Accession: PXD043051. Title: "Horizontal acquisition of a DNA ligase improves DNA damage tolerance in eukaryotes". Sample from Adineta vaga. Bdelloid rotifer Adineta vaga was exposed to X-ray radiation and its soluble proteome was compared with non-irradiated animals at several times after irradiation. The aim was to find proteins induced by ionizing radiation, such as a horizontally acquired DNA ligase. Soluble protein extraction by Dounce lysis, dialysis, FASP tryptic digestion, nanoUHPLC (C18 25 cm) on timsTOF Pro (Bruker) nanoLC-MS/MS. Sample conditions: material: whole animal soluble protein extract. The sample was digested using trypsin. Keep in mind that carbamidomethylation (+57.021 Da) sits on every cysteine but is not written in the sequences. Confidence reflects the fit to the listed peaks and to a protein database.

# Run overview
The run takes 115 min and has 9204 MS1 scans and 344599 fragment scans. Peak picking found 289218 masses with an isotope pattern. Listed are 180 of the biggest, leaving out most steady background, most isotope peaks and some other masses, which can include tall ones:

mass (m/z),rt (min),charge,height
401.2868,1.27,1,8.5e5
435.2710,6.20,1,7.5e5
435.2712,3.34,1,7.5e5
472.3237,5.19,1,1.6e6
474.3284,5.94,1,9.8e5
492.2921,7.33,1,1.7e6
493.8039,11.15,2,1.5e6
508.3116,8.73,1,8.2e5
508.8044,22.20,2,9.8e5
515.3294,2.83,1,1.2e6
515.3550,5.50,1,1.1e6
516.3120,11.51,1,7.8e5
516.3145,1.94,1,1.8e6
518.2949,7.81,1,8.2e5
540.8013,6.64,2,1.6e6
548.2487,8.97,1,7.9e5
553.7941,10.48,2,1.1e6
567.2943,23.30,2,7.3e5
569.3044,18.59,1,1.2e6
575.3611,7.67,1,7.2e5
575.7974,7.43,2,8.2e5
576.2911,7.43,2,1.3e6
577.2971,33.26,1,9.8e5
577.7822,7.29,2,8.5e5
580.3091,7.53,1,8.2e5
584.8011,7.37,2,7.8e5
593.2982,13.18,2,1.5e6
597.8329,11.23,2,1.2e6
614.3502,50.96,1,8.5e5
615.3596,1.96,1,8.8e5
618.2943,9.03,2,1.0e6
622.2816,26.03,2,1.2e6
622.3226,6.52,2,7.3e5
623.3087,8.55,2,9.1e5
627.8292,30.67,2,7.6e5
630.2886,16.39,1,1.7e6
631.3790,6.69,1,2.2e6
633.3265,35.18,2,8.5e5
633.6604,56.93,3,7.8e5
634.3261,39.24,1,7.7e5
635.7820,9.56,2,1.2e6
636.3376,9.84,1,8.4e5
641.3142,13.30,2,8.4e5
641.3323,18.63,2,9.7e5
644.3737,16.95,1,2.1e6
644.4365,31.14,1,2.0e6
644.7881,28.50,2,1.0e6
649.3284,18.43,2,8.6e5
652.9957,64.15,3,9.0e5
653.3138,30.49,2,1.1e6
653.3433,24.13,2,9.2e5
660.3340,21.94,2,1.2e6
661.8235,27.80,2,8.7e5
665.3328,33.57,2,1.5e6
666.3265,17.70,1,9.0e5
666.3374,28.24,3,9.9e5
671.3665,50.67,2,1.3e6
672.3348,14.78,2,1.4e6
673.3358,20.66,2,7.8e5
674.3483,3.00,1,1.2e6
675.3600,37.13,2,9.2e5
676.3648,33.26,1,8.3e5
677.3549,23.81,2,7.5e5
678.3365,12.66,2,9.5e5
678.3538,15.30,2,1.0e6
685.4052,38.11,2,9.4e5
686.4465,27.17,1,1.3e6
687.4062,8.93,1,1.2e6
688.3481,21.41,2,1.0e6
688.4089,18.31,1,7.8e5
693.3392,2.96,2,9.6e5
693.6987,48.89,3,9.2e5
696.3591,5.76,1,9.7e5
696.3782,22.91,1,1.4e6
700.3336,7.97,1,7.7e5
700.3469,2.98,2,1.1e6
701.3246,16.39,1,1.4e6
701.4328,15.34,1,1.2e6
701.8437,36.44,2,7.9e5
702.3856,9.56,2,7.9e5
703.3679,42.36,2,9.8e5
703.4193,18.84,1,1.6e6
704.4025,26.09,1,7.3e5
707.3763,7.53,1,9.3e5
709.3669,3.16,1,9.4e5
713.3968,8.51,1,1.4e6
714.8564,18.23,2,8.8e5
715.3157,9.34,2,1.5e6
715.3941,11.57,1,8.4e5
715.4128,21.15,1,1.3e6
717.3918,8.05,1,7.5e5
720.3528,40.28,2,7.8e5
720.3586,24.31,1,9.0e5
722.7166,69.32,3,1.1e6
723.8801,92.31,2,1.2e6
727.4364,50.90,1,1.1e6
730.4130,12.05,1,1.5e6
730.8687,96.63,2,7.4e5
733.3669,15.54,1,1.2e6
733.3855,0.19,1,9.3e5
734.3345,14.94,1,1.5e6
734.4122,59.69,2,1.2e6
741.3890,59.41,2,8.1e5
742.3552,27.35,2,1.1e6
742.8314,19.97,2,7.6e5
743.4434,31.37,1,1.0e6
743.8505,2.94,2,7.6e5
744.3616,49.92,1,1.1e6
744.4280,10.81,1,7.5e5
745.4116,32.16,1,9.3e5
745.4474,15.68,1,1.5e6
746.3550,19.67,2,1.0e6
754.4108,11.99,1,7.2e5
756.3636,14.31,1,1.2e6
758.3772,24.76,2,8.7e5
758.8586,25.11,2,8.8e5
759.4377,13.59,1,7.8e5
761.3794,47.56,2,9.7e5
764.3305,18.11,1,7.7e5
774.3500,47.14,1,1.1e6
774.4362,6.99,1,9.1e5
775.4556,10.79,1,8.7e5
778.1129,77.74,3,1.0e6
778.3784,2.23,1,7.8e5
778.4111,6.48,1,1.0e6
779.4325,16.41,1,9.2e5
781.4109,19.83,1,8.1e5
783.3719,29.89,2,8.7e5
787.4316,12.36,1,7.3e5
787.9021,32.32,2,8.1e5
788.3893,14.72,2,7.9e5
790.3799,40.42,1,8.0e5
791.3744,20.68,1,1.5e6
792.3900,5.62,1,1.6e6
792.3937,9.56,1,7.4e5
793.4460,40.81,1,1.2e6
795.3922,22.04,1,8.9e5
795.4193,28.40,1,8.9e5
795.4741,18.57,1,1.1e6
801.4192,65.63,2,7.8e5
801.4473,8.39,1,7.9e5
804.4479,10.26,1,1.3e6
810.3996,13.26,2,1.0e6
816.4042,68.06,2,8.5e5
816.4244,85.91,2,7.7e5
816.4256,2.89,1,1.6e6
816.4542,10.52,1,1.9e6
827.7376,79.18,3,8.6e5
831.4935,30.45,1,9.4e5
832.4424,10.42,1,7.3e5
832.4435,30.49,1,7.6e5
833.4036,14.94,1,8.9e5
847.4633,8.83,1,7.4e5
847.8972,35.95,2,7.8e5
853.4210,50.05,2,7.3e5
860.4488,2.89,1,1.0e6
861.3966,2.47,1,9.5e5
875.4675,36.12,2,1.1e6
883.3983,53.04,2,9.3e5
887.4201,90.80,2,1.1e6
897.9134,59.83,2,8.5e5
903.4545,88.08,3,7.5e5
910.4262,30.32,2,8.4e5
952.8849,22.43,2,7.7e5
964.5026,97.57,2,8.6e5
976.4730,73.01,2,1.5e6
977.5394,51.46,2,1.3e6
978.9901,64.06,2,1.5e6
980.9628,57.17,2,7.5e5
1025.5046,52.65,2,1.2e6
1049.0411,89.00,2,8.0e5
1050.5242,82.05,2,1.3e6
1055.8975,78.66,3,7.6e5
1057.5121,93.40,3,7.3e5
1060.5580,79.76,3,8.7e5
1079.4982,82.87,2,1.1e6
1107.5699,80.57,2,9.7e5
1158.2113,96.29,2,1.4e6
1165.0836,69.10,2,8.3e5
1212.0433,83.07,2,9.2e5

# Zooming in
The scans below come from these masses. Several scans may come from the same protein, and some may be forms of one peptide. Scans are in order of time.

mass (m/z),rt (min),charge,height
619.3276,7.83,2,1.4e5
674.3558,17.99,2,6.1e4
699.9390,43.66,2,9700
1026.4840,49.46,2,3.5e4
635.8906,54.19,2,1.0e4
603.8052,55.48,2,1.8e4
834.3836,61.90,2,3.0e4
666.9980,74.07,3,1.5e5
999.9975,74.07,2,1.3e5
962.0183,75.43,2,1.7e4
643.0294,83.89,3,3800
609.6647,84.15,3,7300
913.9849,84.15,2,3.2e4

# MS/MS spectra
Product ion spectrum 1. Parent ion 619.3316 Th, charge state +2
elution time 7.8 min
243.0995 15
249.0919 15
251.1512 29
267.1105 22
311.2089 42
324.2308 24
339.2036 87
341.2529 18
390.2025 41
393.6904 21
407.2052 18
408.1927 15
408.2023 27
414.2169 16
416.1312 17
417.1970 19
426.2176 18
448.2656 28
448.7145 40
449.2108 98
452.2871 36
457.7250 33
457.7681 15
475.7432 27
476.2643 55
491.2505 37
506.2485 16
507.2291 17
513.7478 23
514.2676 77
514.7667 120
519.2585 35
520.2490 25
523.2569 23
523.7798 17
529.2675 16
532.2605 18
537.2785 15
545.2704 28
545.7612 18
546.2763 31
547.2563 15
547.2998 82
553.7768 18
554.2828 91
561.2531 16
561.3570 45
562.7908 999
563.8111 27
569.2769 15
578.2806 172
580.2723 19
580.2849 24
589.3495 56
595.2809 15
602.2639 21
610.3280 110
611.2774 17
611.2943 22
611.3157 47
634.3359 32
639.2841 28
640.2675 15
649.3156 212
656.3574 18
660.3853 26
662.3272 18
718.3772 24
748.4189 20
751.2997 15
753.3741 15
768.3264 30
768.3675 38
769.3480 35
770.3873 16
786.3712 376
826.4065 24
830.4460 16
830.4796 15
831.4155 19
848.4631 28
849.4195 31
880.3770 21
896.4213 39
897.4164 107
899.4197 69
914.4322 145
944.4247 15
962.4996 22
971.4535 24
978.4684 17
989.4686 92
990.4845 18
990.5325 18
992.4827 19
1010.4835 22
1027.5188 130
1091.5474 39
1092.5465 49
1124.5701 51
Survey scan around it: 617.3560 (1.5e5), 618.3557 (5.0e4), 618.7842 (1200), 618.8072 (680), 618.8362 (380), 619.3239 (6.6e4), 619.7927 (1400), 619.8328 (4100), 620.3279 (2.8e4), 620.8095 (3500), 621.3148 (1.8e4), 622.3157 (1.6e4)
Sequence: IPLQHTSANEK 0.99
From: Oxysterol-binding protein (EDS130_LOCUS21699, A0A814RIP7, Adineta ricciae)
Marked peaks: 390.2025 [y3] | 649.3156 [y6] | 786.3712 [y7] | 393.6904 [y7 2+] | 914.4322 [y8] | 457.7250 [y8 2+] | 1027.5188 [y9] | 514.2676 [y9 2+] | 1124.5701 [y10] | 562.7908 [y10 2+] | 324.2308 [b3] | 452.2871 [b4] | 589.3495 [b5] | 848.4631 [b8] | 962.4996 [b9] | 1091.5474 [b10] | 546.2763 [b10 2+] | 768.3675 [y7-H2O] | 769.3480 [y7-NH3] | 896.4213 [y8-H2O] | 897.4164 [y8-NH3] | 448.7145 [y8-H2O 2+] | 449.2108 [y8-NH3 2+] | 1010.4835 [y9-NH3] | 553.7768 [y10-H2O 2+] | 554.2828 [y10-NH3 2+] | 830.4460 [b8-H2O] | 537.2785 [b10-H2O 2+] | 610.3280 [precursor-H2O 2+] | 339.2036 [internal-PLQ] | 476.2643 [internal-PLQH] | 1092.5465 [b10 M+1]
Probably co-isolated: HLYLQDEHGK (2+, m/z 620.31): 251.1512 [b2] | 414.2169 [b3] | 770.3873 [b6] | 826.4065 [y7] | 989.4686 [y8]

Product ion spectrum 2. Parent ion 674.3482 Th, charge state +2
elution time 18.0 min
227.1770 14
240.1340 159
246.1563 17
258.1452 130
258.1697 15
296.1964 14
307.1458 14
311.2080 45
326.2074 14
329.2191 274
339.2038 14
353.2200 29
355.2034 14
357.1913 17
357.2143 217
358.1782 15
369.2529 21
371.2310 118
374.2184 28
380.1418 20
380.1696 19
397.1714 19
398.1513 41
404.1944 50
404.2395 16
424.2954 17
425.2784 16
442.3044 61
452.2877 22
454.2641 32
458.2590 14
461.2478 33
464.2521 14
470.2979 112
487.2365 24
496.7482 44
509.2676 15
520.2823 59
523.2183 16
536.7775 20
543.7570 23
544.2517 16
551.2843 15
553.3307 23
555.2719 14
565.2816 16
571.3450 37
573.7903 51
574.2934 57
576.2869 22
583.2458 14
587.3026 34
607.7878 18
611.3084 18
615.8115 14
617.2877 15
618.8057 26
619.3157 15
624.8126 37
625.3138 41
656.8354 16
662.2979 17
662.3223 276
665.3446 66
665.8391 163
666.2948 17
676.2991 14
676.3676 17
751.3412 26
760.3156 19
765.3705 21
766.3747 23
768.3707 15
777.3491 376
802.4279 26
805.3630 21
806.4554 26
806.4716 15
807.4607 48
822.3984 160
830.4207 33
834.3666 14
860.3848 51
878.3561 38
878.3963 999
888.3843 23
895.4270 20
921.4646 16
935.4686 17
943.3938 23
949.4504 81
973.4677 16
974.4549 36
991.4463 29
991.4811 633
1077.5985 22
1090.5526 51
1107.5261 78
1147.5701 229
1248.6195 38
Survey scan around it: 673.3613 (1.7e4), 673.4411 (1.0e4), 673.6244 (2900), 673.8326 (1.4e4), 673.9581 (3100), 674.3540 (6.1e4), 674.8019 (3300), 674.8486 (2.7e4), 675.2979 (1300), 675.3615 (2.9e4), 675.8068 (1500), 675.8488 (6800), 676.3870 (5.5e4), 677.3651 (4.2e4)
Sequence: unidentified

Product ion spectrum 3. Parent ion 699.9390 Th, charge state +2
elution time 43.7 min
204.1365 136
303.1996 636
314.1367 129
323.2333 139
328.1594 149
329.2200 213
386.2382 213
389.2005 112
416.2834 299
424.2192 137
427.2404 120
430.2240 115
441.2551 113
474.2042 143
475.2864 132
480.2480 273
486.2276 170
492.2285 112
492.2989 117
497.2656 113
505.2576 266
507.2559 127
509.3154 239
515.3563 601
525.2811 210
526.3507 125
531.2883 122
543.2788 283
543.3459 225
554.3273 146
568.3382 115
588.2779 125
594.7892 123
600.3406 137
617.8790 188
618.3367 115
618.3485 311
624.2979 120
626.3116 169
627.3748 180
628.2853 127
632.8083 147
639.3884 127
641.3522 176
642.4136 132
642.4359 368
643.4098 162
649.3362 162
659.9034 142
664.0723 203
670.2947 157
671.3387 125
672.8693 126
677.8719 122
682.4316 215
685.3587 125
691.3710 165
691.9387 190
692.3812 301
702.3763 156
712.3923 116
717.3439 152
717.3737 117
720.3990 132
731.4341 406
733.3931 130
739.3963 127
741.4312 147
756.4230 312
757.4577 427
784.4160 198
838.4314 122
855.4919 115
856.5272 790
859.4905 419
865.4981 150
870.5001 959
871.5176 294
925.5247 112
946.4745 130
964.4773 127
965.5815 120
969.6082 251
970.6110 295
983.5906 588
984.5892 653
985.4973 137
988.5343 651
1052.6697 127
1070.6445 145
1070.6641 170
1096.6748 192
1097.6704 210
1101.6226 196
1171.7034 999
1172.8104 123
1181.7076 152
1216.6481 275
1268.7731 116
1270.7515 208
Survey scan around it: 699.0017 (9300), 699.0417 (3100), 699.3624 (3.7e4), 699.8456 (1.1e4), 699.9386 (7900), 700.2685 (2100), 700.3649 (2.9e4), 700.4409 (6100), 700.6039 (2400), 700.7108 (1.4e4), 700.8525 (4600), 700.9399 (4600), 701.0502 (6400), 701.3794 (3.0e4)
Sequence: KVTTLVNNIIVGK 0.99
From: Oxysterol-binding protein (EDS130_LOCUS21699, A0A814RIP7, Adineta ricciae)
Marked peaks: 204.1365 [y2] | 303.1996 [y3] | 416.2834 [y4] | 643.4098 [y6] | 757.4577 [y7] | 856.5272 [y8] | 969.6082 [y9] | 1070.6641 [y10] | 1171.7034 [y11] | 1270.7515 [y12] | 329.2200 [b3] | 543.3459 [b5] | 642.4136 [b6] | 870.5001 [b8] | 983.5906 [b9] | 492.2989 [b9 2+] | 1096.6748 [b10] | 627.3748 [y12-NH3 2+] | 427.2404 [b8-NH3 2+] | 965.5815 [b9-H2O] | 617.8790 [b12-H2O 2+] | 515.3563 [a5] | 328.1594 [internal-VNN] | 970.6110 [y9 M+1] | 984.5892 [b9 M+1] | 1097.6704 [b10 M+1]

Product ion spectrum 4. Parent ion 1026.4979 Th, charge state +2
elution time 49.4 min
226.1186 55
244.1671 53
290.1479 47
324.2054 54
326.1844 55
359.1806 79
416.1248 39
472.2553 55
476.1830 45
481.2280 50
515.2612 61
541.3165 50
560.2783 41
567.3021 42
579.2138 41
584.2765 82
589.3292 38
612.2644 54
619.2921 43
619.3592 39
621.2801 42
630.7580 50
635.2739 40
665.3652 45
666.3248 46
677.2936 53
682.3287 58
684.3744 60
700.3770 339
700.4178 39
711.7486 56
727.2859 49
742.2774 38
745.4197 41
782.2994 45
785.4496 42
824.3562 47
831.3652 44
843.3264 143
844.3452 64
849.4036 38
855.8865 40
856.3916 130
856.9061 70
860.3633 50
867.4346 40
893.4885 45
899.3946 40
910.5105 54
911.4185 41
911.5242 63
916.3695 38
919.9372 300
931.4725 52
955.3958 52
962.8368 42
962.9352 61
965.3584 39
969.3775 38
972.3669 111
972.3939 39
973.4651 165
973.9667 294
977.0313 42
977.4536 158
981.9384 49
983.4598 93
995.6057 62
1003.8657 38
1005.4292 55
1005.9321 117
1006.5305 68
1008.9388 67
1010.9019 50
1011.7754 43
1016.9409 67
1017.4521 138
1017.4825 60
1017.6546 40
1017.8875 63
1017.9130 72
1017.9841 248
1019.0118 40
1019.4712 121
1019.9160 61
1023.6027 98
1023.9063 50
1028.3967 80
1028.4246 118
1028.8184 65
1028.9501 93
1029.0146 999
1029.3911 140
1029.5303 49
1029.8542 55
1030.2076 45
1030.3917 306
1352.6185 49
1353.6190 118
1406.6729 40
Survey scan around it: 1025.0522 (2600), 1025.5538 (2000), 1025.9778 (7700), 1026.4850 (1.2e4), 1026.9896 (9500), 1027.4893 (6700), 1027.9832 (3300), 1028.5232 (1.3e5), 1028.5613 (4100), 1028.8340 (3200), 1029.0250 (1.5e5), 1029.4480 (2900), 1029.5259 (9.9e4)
Sequence: VNKPFNPLLGETYECDR 0.99
From: Oxysterol-binding protein (EDS130_LOCUS21699, A0A814RIP7, Adineta ricciae)
Marked peaks: 290.1479 [y2] | 579.2138 [y4] | 742.2774 [y5] | 843.3264 [y6] | 972.3669 [y7] | 1029.3911 [y8] | 1352.6185 [y11] | 855.8865 [y14 2+] | 919.9372 [y15 2+] | 700.3770 [b6] | 910.5105 [b8] | 1023.6027 [b9] | 911.4185 [y15-NH3 2+] | 324.2054 [b3-H2O] | 893.4885 [b8-NH3] | 995.6057 [a9] | 1017.4825 [precursor-H2O 2+] | 1017.9841 [precursor-NH3 2+] | 472.2553 [internal-FNPL]

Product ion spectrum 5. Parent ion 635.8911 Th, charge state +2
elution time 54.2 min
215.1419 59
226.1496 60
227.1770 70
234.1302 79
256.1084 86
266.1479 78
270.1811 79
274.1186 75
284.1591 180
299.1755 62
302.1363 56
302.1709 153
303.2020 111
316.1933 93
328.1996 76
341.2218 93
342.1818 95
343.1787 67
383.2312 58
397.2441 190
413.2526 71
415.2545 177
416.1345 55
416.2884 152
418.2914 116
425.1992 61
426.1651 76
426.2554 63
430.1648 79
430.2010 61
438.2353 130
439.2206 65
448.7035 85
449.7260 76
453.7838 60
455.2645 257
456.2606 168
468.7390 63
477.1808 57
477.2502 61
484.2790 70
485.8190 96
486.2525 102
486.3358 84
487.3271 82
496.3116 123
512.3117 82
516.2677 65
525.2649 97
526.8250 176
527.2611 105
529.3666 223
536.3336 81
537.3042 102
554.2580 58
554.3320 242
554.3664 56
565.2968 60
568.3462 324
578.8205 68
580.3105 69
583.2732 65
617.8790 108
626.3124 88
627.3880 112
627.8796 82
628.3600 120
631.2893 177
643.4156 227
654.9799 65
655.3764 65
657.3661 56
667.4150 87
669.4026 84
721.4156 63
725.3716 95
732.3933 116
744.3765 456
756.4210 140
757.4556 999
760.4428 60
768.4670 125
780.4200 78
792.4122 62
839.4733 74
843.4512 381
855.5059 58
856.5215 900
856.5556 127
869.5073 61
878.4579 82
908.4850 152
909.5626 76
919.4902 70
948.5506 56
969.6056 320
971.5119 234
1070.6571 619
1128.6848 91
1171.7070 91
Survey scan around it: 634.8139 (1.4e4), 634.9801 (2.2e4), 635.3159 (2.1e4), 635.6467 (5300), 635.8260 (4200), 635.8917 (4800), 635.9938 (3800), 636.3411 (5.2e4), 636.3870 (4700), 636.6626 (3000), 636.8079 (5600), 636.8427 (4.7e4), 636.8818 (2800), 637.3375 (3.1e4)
Against scan 3, the neutral mass is about 128.10 Da lighter. The peaks in common include that scan's y3, y4, y6, y7, y8, y9, y10 and y11. Shifted by that mass: that scan's b5 to 415.2545 (b4 here), b9 to 855.5059 (b8 here).
Sequence: VTTLVNNIIVGK 0.99
From: Oxysterol-binding protein (EDS130_LOCUS21699, A0A814RIP7, Adineta ricciae)
Marked peaks: 303.2020 [y3] | 416.2884 [y4] | 529.3666 [y5] | 643.4156 [y6] | 757.4556 [y7] | 856.5215 [y8] | 969.6056 [y9] | 1070.6571 [y10] | 1171.7070 [y11] | 302.1709 [b3] | 415.2545 [b4] | 628.3600 [b6] | 855.5059 [b8] | 526.8250 [y10-H2O 2+] | 284.1591 [b3-H2O] | 397.2441 [b4-H2O] | 496.3116 [b5-H2O] | 725.3716 [b7-NH3] | 270.1811 [internal-IVG]

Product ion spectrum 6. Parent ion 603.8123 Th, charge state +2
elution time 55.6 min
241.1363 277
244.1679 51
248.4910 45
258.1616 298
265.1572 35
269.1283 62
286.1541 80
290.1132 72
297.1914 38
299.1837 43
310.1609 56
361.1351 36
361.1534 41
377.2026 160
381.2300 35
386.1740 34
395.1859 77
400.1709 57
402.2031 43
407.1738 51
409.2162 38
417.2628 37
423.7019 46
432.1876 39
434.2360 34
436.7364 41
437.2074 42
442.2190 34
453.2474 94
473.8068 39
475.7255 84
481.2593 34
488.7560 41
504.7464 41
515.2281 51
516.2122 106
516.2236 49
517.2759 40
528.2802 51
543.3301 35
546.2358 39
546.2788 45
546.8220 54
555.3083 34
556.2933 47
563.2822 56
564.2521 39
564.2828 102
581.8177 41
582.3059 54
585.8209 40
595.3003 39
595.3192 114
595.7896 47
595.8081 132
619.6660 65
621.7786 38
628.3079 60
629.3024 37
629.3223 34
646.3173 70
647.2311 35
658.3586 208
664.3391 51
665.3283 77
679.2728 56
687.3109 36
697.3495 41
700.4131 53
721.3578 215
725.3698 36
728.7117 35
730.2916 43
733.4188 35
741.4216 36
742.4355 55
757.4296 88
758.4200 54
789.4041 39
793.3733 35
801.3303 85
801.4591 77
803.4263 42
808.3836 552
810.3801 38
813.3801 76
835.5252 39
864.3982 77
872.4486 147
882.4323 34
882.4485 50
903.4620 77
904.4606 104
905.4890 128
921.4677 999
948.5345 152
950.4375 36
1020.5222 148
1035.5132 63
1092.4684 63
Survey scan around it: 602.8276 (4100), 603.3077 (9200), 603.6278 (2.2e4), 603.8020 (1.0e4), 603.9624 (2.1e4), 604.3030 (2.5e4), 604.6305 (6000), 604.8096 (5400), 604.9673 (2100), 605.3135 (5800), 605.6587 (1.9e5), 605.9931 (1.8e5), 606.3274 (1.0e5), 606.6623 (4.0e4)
Sequence: WVLSGTWTEK 0.99
From: Oxysterol-binding protein (EDS130_LOCUS21699, A0A814RIP7, Adineta ricciae)
Marked peaks: 377.2026 [y3] | 563.2822 [y4] | 664.3391 [y5] | 721.3578 [y6] | 808.3836 [y7] | 921.4677 [y8] | 1020.5222 [y9] | 286.1541 [b2] | 646.3173 [y5-H2O] | 903.4620 [y8-H2O] | 381.2300 [b3-H2O] | 258.1616 [a2] | 595.3003 [precursor-NH3 2+] | 432.1876 [internal-SGTW]

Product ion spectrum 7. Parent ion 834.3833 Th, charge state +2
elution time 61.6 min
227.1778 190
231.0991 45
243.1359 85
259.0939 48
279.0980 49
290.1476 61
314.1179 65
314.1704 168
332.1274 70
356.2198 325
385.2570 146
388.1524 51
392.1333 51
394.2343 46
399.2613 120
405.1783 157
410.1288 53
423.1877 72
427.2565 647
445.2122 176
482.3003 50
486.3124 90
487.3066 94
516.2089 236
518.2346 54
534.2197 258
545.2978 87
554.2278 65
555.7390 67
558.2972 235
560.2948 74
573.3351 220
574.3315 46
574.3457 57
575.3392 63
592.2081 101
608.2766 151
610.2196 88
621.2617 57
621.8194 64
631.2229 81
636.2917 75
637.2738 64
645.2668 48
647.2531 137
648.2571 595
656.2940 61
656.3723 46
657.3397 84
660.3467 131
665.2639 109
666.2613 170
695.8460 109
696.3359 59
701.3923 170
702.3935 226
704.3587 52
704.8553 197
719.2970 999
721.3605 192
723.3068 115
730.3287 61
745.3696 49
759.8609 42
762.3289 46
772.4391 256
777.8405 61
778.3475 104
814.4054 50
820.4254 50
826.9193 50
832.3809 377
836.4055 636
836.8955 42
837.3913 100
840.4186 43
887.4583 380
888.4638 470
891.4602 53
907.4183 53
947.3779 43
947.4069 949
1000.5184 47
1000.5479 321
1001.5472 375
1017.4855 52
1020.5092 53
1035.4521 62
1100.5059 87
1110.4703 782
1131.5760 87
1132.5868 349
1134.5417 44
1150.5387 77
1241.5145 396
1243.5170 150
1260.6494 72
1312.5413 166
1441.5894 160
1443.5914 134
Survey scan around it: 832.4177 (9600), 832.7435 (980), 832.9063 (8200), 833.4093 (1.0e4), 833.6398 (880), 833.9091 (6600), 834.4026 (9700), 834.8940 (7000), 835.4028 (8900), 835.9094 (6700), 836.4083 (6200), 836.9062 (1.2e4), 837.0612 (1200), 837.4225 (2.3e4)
Sequence: IIEAMYDLANEDDR 0.75
Marked peaks: 290.1476 [y2] | 405.1783 [y3] | 534.2197 [y4] | 648.2571 [y5] | 719.2970 [y6] | 832.3809 [y7] | 947.4069 [y8] | 1110.4703 [y9] | 555.7390 [y9 2+] | 1241.5145 [y10] | 621.2617 [y10 2+] | 1312.5413 [y11] | 1441.5894 [y12] | 777.8405 [y13 2+] | 227.1778 [b2] | 356.2198 [b3] | 427.2565 [b4] | 558.2972 [b5] | 721.3605 [b6] | 1020.5092 [b9] | 1134.5417 [b10] | 388.1524 [y3-NH3] | 516.2089 [y4-H2O] | 631.2229 [y5-NH3] | 399.2613 [a4] | 243.1359 [internal-IE] | 279.0980 [internal-YD] | 314.1179 [internal-EAM-H2O] | 314.1704 [internal-IEA] | 332.1274 [internal-EAM] | 445.2122 [internal-IEAM] | 778.3475 [y13 2+ M+1]

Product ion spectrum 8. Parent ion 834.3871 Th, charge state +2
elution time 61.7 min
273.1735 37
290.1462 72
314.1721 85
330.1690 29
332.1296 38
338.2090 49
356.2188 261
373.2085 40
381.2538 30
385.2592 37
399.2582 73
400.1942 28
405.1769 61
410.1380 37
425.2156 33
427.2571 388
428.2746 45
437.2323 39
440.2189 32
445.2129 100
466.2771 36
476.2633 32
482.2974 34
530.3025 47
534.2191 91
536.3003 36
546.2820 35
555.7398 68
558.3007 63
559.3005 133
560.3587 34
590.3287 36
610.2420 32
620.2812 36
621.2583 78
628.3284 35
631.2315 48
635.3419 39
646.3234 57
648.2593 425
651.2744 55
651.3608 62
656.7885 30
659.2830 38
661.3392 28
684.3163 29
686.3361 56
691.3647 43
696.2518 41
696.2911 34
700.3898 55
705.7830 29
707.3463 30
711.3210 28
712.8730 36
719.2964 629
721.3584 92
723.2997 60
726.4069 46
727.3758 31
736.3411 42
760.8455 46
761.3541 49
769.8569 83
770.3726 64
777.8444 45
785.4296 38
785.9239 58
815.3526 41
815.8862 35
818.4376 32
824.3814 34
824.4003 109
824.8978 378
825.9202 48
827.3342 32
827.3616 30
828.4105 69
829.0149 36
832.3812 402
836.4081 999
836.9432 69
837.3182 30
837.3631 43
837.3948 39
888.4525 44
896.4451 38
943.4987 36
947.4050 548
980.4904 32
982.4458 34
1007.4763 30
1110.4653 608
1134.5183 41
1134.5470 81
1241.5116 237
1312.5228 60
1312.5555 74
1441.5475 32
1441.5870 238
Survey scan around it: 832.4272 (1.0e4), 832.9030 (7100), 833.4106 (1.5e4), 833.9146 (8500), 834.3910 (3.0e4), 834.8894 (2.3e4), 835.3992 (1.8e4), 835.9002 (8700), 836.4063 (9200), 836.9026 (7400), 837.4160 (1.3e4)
Sequence: IIEAMYDLANEDDR 0.75
Marked peaks: 290.1462 [y2] | 405.1769 [y3] | 534.2191 [y4] | 648.2593 [y5] | 719.2964 [y6] | 832.3812 [y7] | 947.4050 [y8] | 1110.4653 [y9] | 555.7398 [y9 2+] | 1241.5116 [y10] | 621.2583 [y10 2+] | 1312.5555 [y11] | 656.7885 [y11 2+] | 1441.5870 [y12] | 777.8444 [y13 2+] | 356.2188 [b3] | 427.2571 [b4] | 558.3007 [b5] | 721.3584 [b6] | 1134.5470 [b10] | 631.2315 [y5-NH3] | 815.3526 [y7-NH3] | 338.2090 [b3-H2O] | 399.2582 [a4] | 530.3025 [a5] | 314.1721 [internal-IEA] | 332.1296 [internal-EAM] | 410.1380 [internal-MYD] | 445.2129 [internal-IEAM]

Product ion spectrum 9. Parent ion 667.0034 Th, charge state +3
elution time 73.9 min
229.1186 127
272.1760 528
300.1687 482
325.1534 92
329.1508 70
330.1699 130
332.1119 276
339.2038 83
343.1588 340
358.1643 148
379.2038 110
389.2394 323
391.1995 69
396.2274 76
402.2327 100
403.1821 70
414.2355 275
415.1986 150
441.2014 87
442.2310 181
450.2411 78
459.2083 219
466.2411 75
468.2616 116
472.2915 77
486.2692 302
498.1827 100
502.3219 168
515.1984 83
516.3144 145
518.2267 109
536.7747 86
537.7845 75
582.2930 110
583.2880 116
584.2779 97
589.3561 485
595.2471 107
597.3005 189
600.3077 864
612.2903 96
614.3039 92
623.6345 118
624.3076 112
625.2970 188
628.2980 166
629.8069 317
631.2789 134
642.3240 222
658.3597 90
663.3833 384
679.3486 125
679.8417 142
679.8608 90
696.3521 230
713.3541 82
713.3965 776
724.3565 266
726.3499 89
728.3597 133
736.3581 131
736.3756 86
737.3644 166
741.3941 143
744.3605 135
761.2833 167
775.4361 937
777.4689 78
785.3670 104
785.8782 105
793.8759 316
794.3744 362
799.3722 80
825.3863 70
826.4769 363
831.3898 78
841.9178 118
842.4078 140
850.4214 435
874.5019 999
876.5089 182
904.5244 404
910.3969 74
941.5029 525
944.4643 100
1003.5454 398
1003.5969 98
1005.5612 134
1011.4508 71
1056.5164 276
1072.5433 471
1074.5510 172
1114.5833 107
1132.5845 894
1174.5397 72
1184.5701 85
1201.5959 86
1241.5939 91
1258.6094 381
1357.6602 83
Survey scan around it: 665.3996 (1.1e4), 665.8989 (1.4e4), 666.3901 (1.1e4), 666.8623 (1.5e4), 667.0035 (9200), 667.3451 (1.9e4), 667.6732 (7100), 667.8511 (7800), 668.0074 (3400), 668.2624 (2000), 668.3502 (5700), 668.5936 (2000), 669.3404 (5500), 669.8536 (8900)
Sequence: LWIDNVGEMDIINHTTK 0.99
From: Oxysterol-binding protein (EDS130_LOCUS21699, A0A814RIP7, Adineta ricciae)
Marked peaks: 486.2692 [y4] | 600.3077 [y5] | 713.3965 [y6] | 826.4769 [y7] | 941.5029 [y8] | 1072.5433 [y9] | 536.7747 [y9 2+] | 1201.5959 [y10] | 1258.6094 [y11] | 629.8069 [y11 2+] | 1357.6602 [y12] | 679.3486 [y12 2+] | 736.3581 [y13 2+] | 793.8759 [y14 2+] | 850.4214 [y15 2+] | 300.1687 [b2] | 642.3240 [b5] | 741.3941 [b6] | 468.2616 [y4-H2O] | 582.2930 [y5-H2O] | 583.2880 [y5-NH3] | 1184.5701 [y10-NH3] | 1241.5939 [y11-NH3] | 785.3670 [y14-NH3 2+] | 841.9178 [y15-NH3 2+] | 624.3076 [b5-H2O] | 625.2970 [b5-NH3] | 724.3565 [b6-NH3] | 272.1760 [a2] | 343.1588 [internal-IDN] | 415.1986 [internal-WID] | 442.2310 [internal-IDNV] | 466.2411 [internal-INHT] | 794.3744 [y14 2+ M+1]

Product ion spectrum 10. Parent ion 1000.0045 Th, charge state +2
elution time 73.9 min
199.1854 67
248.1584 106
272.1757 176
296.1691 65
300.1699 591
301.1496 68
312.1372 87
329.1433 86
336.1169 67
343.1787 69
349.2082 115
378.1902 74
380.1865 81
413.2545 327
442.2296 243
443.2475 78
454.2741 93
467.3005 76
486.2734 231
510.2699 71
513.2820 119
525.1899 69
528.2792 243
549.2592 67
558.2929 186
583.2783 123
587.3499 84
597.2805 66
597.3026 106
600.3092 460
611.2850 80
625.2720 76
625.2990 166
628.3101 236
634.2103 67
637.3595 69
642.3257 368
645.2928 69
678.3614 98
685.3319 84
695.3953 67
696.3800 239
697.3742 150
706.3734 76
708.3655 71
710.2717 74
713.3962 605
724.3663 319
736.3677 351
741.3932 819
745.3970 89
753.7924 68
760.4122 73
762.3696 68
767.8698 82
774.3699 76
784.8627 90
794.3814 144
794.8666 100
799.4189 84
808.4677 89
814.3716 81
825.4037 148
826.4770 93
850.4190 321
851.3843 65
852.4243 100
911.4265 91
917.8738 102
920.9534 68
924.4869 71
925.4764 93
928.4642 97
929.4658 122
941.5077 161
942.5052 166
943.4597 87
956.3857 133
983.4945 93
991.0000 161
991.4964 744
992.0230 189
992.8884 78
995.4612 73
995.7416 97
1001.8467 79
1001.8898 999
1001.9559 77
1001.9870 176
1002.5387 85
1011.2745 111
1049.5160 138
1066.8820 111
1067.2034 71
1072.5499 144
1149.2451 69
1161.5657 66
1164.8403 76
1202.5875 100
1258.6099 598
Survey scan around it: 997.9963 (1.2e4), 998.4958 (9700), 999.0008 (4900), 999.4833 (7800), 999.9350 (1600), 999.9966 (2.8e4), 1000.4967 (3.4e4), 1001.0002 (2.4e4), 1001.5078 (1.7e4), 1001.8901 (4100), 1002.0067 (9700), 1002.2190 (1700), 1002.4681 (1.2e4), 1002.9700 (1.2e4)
Same neutral mass as scan 9, at another charge and at about the same time. The peaks in common include scan 9's y5, y6, y7, y8, y9, y11, y13 2+ and y15 2+.
Sequence: LWIDNVGEMDIINHTTK 0.99
From: Oxysterol-binding protein (EDS130_LOCUS21699, A0A814RIP7, Adineta ricciae)
Marked peaks: 248.1584 [y2] | 349.2082 [y3] | 600.3092 [y5] | 713.3962 [y6] | 826.4770 [y7] | 941.5077 [y8] | 1072.5499 [y9] | 1258.6099 [y11] | 736.3677 [y13 2+] | 850.4190 [y15 2+] | 943.4597 [y16 2+] | 300.1699 [b2] | 413.2545 [b3] | 528.2792 [b4] | 642.3257 [b5] | 741.3932 [b6] | 583.2783 [y5-NH3] | 808.4677 [y7-H2O] | 924.4869 [y8-NH3] | 510.2699 [b4-H2O] | 625.2990 [b5-NH3] | 724.3663 [b6-NH3] | 272.1757 [a2] | 991.0000 [precursor-H2O 2+] | 991.4964 [precursor-NH3 2+] | 329.1433 [internal-DNV] | 442.2296 [internal-IDNV] | 942.5052 [y8 M+1]

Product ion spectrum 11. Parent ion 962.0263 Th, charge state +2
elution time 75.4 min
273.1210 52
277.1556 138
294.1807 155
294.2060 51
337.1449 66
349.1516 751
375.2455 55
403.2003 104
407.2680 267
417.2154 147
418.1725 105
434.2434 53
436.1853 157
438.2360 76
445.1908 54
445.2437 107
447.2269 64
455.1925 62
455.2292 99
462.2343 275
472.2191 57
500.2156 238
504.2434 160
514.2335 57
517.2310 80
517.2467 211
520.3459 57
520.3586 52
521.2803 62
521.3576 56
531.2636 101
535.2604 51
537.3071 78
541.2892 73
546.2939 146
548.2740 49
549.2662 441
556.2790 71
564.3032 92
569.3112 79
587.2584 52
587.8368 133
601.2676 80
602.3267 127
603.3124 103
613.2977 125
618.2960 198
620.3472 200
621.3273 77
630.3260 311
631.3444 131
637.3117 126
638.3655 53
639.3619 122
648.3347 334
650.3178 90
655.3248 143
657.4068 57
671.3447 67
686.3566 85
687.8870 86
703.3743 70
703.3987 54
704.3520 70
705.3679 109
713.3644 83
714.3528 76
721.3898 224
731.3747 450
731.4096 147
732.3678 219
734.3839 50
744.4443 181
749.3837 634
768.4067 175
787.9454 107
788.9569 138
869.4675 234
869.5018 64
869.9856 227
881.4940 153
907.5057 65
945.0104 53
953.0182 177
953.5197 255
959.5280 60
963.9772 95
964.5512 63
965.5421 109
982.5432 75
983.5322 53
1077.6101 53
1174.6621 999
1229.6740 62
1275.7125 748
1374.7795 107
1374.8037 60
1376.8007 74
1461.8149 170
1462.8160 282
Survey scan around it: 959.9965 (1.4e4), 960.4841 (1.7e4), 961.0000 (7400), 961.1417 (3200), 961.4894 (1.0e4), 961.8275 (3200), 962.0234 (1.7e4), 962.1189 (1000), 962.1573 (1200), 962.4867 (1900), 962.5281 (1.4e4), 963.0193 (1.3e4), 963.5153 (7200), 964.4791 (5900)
Sequence: GQYLSVTPLGYSHLIFK 0.99
From: Oxysterol-binding protein (EDS130_LOCUS21699, A0A814RIP7, Adineta ricciae)
Marked peaks: 294.1807 [y2] | 407.2680 [y3] | 520.3459 [y4] | 657.4068 [y5] | 744.4443 [y6] | 907.5057 [y7] | 1077.6101 [y9] | 1174.6621 [y10] | 587.8368 [y10 2+] | 1275.7125 [y11] | 638.3655 [y11 2+] | 1374.7795 [y12] | 687.8870 [y12 2+] | 1461.8149 [y13] | 731.4096 [y13 2+] | 787.9454 [y14 2+] | 349.1516 [b3] | 462.2343 [b4] | 549.2662 [b5] | 648.3347 [b6] | 749.3837 [b7] | 959.5280 [b9] | 277.1556 [y2-NH3] | 531.2636 [b5-H2O] | 630.3260 [b6-H2O] | 731.3747 [b7-H2O] | 732.3678 [b7-NH3] | 434.2434 [a4] | 721.3898 [a7] | 953.0182 [precursor-H2O 2+] | 953.5197 [precursor-NH3 2+] | 655.3248 [internal-PLGYSH] | 1462.8160 [y13 M+1]

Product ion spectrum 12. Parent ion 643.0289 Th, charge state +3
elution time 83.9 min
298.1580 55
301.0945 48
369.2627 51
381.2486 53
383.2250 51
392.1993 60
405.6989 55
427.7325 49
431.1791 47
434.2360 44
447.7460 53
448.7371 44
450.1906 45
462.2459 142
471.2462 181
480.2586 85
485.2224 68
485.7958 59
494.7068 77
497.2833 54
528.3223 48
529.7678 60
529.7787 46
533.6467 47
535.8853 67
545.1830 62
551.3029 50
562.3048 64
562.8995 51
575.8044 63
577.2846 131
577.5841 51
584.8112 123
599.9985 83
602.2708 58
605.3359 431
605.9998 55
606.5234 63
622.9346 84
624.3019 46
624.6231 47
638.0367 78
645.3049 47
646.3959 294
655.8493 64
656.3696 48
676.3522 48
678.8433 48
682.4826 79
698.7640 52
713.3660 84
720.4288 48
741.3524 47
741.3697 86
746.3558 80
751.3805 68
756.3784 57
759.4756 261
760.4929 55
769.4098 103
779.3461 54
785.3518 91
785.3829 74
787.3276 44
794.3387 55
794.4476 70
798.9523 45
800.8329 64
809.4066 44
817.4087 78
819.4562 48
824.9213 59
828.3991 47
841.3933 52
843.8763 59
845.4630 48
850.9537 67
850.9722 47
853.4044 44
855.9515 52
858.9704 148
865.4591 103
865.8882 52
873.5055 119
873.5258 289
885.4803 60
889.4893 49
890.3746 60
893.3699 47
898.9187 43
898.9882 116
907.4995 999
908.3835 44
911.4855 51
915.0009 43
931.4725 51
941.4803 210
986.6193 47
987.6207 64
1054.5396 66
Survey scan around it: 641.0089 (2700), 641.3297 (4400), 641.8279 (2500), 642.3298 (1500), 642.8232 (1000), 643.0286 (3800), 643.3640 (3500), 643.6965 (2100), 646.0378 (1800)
Sequence: IPERPNFSINLWSIIK 0.99
From: Oxysterol-binding protein (EDS130_LOCUS21699, A0A814RIP7, Adineta ricciae)
Marked peaks: 646.3959 [y5] | 759.4756 [y6] | 873.5258 [y7] | 986.6193 [y8] | 794.4476 [y13 2+] | 858.9704 [y14 2+] | 907.4995 [y15 2+] | 605.3359 [y15 3+] | 427.7325 [b7 2+] | 941.4803 [b8] | 471.2462 [b8 2+] | 584.8112 [b10 2+] | 528.3223 [y9-H2O 2+] | 898.9882 [y15-NH3 2+] | 462.2459 [b8-H2O 2+] | 575.8044 [b10-H2O 2+] | 480.2586 [internal-PERP] | 741.3697 [internal-PERPNF]

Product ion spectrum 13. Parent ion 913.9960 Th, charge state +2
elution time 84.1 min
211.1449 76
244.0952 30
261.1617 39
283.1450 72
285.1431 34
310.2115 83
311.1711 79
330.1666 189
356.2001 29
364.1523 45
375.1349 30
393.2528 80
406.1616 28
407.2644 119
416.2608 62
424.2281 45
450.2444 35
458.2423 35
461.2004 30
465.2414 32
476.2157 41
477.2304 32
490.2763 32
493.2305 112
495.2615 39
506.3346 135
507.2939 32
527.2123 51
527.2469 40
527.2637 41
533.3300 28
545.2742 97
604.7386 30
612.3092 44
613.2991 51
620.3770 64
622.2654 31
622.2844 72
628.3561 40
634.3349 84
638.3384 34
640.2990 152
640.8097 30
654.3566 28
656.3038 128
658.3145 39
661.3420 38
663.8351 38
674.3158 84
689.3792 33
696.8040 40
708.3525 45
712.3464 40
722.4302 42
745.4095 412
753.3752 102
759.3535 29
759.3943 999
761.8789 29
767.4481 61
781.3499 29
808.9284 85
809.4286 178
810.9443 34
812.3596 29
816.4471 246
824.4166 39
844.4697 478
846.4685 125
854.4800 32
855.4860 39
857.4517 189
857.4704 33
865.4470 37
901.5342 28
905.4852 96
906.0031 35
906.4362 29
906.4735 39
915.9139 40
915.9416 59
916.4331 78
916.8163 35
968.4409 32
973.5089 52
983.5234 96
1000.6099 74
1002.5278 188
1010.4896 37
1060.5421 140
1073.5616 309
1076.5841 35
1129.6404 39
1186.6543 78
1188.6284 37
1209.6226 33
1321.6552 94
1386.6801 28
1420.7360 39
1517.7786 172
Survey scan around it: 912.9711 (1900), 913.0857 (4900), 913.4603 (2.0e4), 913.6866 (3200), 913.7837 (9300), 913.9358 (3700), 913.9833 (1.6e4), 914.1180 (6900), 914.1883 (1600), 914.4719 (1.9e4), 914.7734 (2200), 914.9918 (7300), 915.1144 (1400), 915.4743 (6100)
Sequence: IPVPVNFSEPLSMLQR 0.99
From: Oxysterol-binding protein (EDS130_LOCUS21699, A0A814RIP7, Adineta ricciae)
Marked peaks: 416.2608 [y3] | 634.3349 [y5] | 844.4697 [y7] | 973.5089 [y8] | 1060.5421 [y9] | 1321.6552 [y11] | 661.3420 [y11 2+] | 1420.7360 [y12] | 1517.7786 [y13] | 759.3943 [y13 2+] | 808.9284 [y14 2+] | 857.4517 [y15 2+] | 211.1449 [b2] | 310.2115 [b3] | 407.2644 [b4] | 506.3346 [b5] | 620.3770 [b6] | 767.4481 [b7] | 854.4800 [b8] | 983.5234 [b9] | 905.4852 [precursor-NH3 2+] | 311.1711 [internal-PVN] | 364.1523 [internal-FSE] | 393.2528 [internal-PVPV] | 458.2423 [internal-PVNF] | 461.2004 [internal-FSEP] | 507.2939 [internal-PVPVN] | 545.2742 [internal-PVNFS] | 674.3158 [internal-PVNFSE]
Probably co-isolated: SEIYFIAWAPDTATIK (2+, m/z 913.47): 330.1666 [b3] | 493.2305 [b4] | 533.3300 [y5] | 640.2990 [b5] | 745.4095 [y7] | 816.4471 [y8] | 824.4166 [b7] | 1002.5278 [y9] | 1073.5616 [y10] | 1186.6543 [y11]

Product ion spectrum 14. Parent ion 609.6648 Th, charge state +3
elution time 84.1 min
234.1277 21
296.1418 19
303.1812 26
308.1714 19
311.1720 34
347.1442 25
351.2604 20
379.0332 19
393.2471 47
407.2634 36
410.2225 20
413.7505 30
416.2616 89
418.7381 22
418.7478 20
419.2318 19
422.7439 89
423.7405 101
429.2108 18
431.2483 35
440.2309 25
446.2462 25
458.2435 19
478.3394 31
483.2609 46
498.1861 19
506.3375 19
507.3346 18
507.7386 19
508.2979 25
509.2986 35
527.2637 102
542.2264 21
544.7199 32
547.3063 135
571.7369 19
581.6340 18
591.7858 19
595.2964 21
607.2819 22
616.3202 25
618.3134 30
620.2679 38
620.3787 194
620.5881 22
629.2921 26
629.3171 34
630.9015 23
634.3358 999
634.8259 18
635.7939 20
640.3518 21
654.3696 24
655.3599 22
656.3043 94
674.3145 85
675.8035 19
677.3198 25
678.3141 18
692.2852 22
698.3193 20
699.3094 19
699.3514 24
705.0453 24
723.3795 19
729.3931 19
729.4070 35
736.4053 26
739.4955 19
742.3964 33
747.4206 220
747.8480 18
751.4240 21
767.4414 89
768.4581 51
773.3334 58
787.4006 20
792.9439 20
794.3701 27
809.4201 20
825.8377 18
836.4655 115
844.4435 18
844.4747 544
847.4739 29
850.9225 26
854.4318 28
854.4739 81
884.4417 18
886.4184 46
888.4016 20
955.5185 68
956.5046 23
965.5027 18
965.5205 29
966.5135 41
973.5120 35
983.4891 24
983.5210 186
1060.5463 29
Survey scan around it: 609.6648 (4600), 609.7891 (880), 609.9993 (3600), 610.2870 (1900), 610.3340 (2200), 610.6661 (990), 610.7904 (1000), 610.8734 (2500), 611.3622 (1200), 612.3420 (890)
The same neutral mass as scan 13, in a different charge state and at about the same time. The peaks in common include that scan's b7, b8, b9, y3, y5, y7, y8 and y9.
Sequence: IPVPVNFSEPLSMLQR 0.99
From: Oxysterol-binding protein (EDS130_LOCUS21699, A0A814RIP7, Adineta ricciae)
Marked peaks: 303.1812 [y2] | 416.2616 [y3] | 547.3063 [y4] | 634.3358 [y5] | 747.4206 [y6] | 844.4747 [y7] | 422.7439 [y7 2+] | 973.5120 [y8] | 1060.5463 [y9] | 407.2634 [b4] | 506.3375 [b5] | 620.3787 [b6] | 767.4414 [b7] | 854.4739 [b8] | 983.5210 [b9] | 616.3202 [y5-H2O] | 729.4070 [y6-H2O] | 955.5185 [y8-H2O] | 956.5046 [y8-NH3] | 595.2964 [y10-H2O 2+] | 836.4655 [b8-H2O] | 965.5027 [b9-H2O] | 478.3394 [a5] | 311.1720 [internal-PVN] | 458.2435 [internal-PVNF] | 674.3145 [internal-PVNFSE]

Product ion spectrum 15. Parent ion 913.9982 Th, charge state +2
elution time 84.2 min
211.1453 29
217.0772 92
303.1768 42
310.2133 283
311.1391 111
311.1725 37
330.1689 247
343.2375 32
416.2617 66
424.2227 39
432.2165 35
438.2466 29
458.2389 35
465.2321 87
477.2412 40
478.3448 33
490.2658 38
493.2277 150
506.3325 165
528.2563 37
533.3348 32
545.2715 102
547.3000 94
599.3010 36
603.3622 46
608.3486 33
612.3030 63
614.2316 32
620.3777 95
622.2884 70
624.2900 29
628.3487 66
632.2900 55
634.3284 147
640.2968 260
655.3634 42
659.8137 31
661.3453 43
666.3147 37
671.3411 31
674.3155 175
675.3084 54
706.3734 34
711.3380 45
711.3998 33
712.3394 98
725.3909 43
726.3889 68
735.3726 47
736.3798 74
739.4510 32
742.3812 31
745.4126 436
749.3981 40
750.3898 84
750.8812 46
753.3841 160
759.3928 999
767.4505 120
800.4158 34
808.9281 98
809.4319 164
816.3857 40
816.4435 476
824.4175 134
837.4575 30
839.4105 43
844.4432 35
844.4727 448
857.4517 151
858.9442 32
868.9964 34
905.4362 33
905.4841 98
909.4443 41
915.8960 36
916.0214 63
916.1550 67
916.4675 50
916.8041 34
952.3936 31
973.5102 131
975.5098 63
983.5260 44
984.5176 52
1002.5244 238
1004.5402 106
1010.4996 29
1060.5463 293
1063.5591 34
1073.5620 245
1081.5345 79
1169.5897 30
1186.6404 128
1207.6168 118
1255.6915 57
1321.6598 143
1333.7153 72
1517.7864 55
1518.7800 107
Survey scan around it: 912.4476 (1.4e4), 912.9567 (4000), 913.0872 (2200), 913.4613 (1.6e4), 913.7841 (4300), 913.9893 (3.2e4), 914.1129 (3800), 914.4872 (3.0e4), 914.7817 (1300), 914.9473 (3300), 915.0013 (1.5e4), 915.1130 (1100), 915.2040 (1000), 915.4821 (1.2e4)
The same precursor as scan 13 and at about the same time. Shared peaks include scan 13's y8, y9, y11, y11 2+, y13, y13 2+, y14 2+ and y15 2+.
Sequence: IPVPVNFSEPLSMLQR 0.99
From: Oxysterol-binding protein (EDS130_LOCUS21699, A0A814RIP7, Adineta ricciae)
Marked peaks: 303.1768 [y2] | 416.2617 [y3] | 547.3000 [y4] | 634.3284 [y5] | 844.4727 [y7] | 973.5102 [y8] | 1060.5463 [y9] | 1207.6168 [y10] | 1321.6598 [y11] | 661.3453 [y11 2+] | 1517.7864 [y13] | 759.3928 [y13 2+] | 808.9281 [y14 2+] | 857.4517 [y15 2+] | 211.1453 [b2] | 310.2133 [b3] | 506.3325 [b5] | 620.3777 [b6] | 767.4505 [b7] | 983.5260 [b9] | 750.3898 [y13-H2O 2+] | 750.8812 [y13-NH3 2+] | 800.4158 [y14-NH3 2+] | 837.4575 [b8-NH3] | 1063.5591 [b10-NH3] | 739.4510 [a7] | 905.4841 [precursor-NH3 2+] | 311.1725 [internal-PVN] | 458.2389 [internal-PVNF] | 545.2715 [internal-PVNFS] | 674.3155 [internal-PVNFSE] | 809.4319 [y14 2+ M+1]
Probably co-isolated: SEIYFIAWAPDTATIK (2+, m/z 913.47): 330.1689 [b3] | 493.2277 [b4] | 640.2968 [b5] | 745.4126 [y7] | 753.3841 [b6] | 816.4435 [y8] | 824.4175 [b7] | 1002.5244 [y9] | 1010.4996 [b8] | 1073.5620 [y10] | 1081.5345 [b9] | 1333.7153 [y12]

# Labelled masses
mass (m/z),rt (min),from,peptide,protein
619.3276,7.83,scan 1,IPLQHTSANEK,Oxysterol-binding protein (A0A814RIP7)
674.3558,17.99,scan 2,unassigned,-
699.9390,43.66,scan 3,KVTTLVNNIIVGK,Oxysterol-binding protein (A0A814RIP7)
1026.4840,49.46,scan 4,VNKPFNPLLGETYECDR,Oxysterol-binding protein (A0A814RIP7)
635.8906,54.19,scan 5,VTTLVNNIIVGK,Oxysterol-binding protein (A0A814RIP7)
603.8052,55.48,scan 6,WVLSGTWTEK,Oxysterol-binding protein (A0A814RIP7)
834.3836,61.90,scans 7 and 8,IIEAMYDLANEDDR (uncertain),-
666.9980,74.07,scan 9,LWIDNVGEMDIINHTTK,Oxysterol-binding protein (A0A814RIP7)
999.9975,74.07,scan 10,LWIDNVGEMDIINHTTK,Oxysterol-binding protein (A0A814RIP7)
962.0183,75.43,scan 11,GQYLSVTPLGYSHLIFK,Oxysterol-binding protein (A0A814RIP7)
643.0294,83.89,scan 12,IPERPNFSINLWSIIK,Oxysterol-binding protein (A0A814RIP7)
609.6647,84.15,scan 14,IPVPVNFSEPLSMLQR,Oxysterol-binding protein (A0A814RIP7)
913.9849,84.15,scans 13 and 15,IPVPVNFSEPLSMLQR,Oxysterol-binding protein (A0A814RIP7)

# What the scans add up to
- Scans 1, 3, 4, 5, 6, 9, 10, 11, 12, 13, 14 and 15: 9 peptides of Oxysterol-binding protein (EDS130_LOCUS21699, A0A814RIP7, Adineta ricciae). These scans cover residues 772-782, 859-874, 884-899, 941-957, 1000-1016, 1026-1055 and 1089-1098 of its 1967 residues.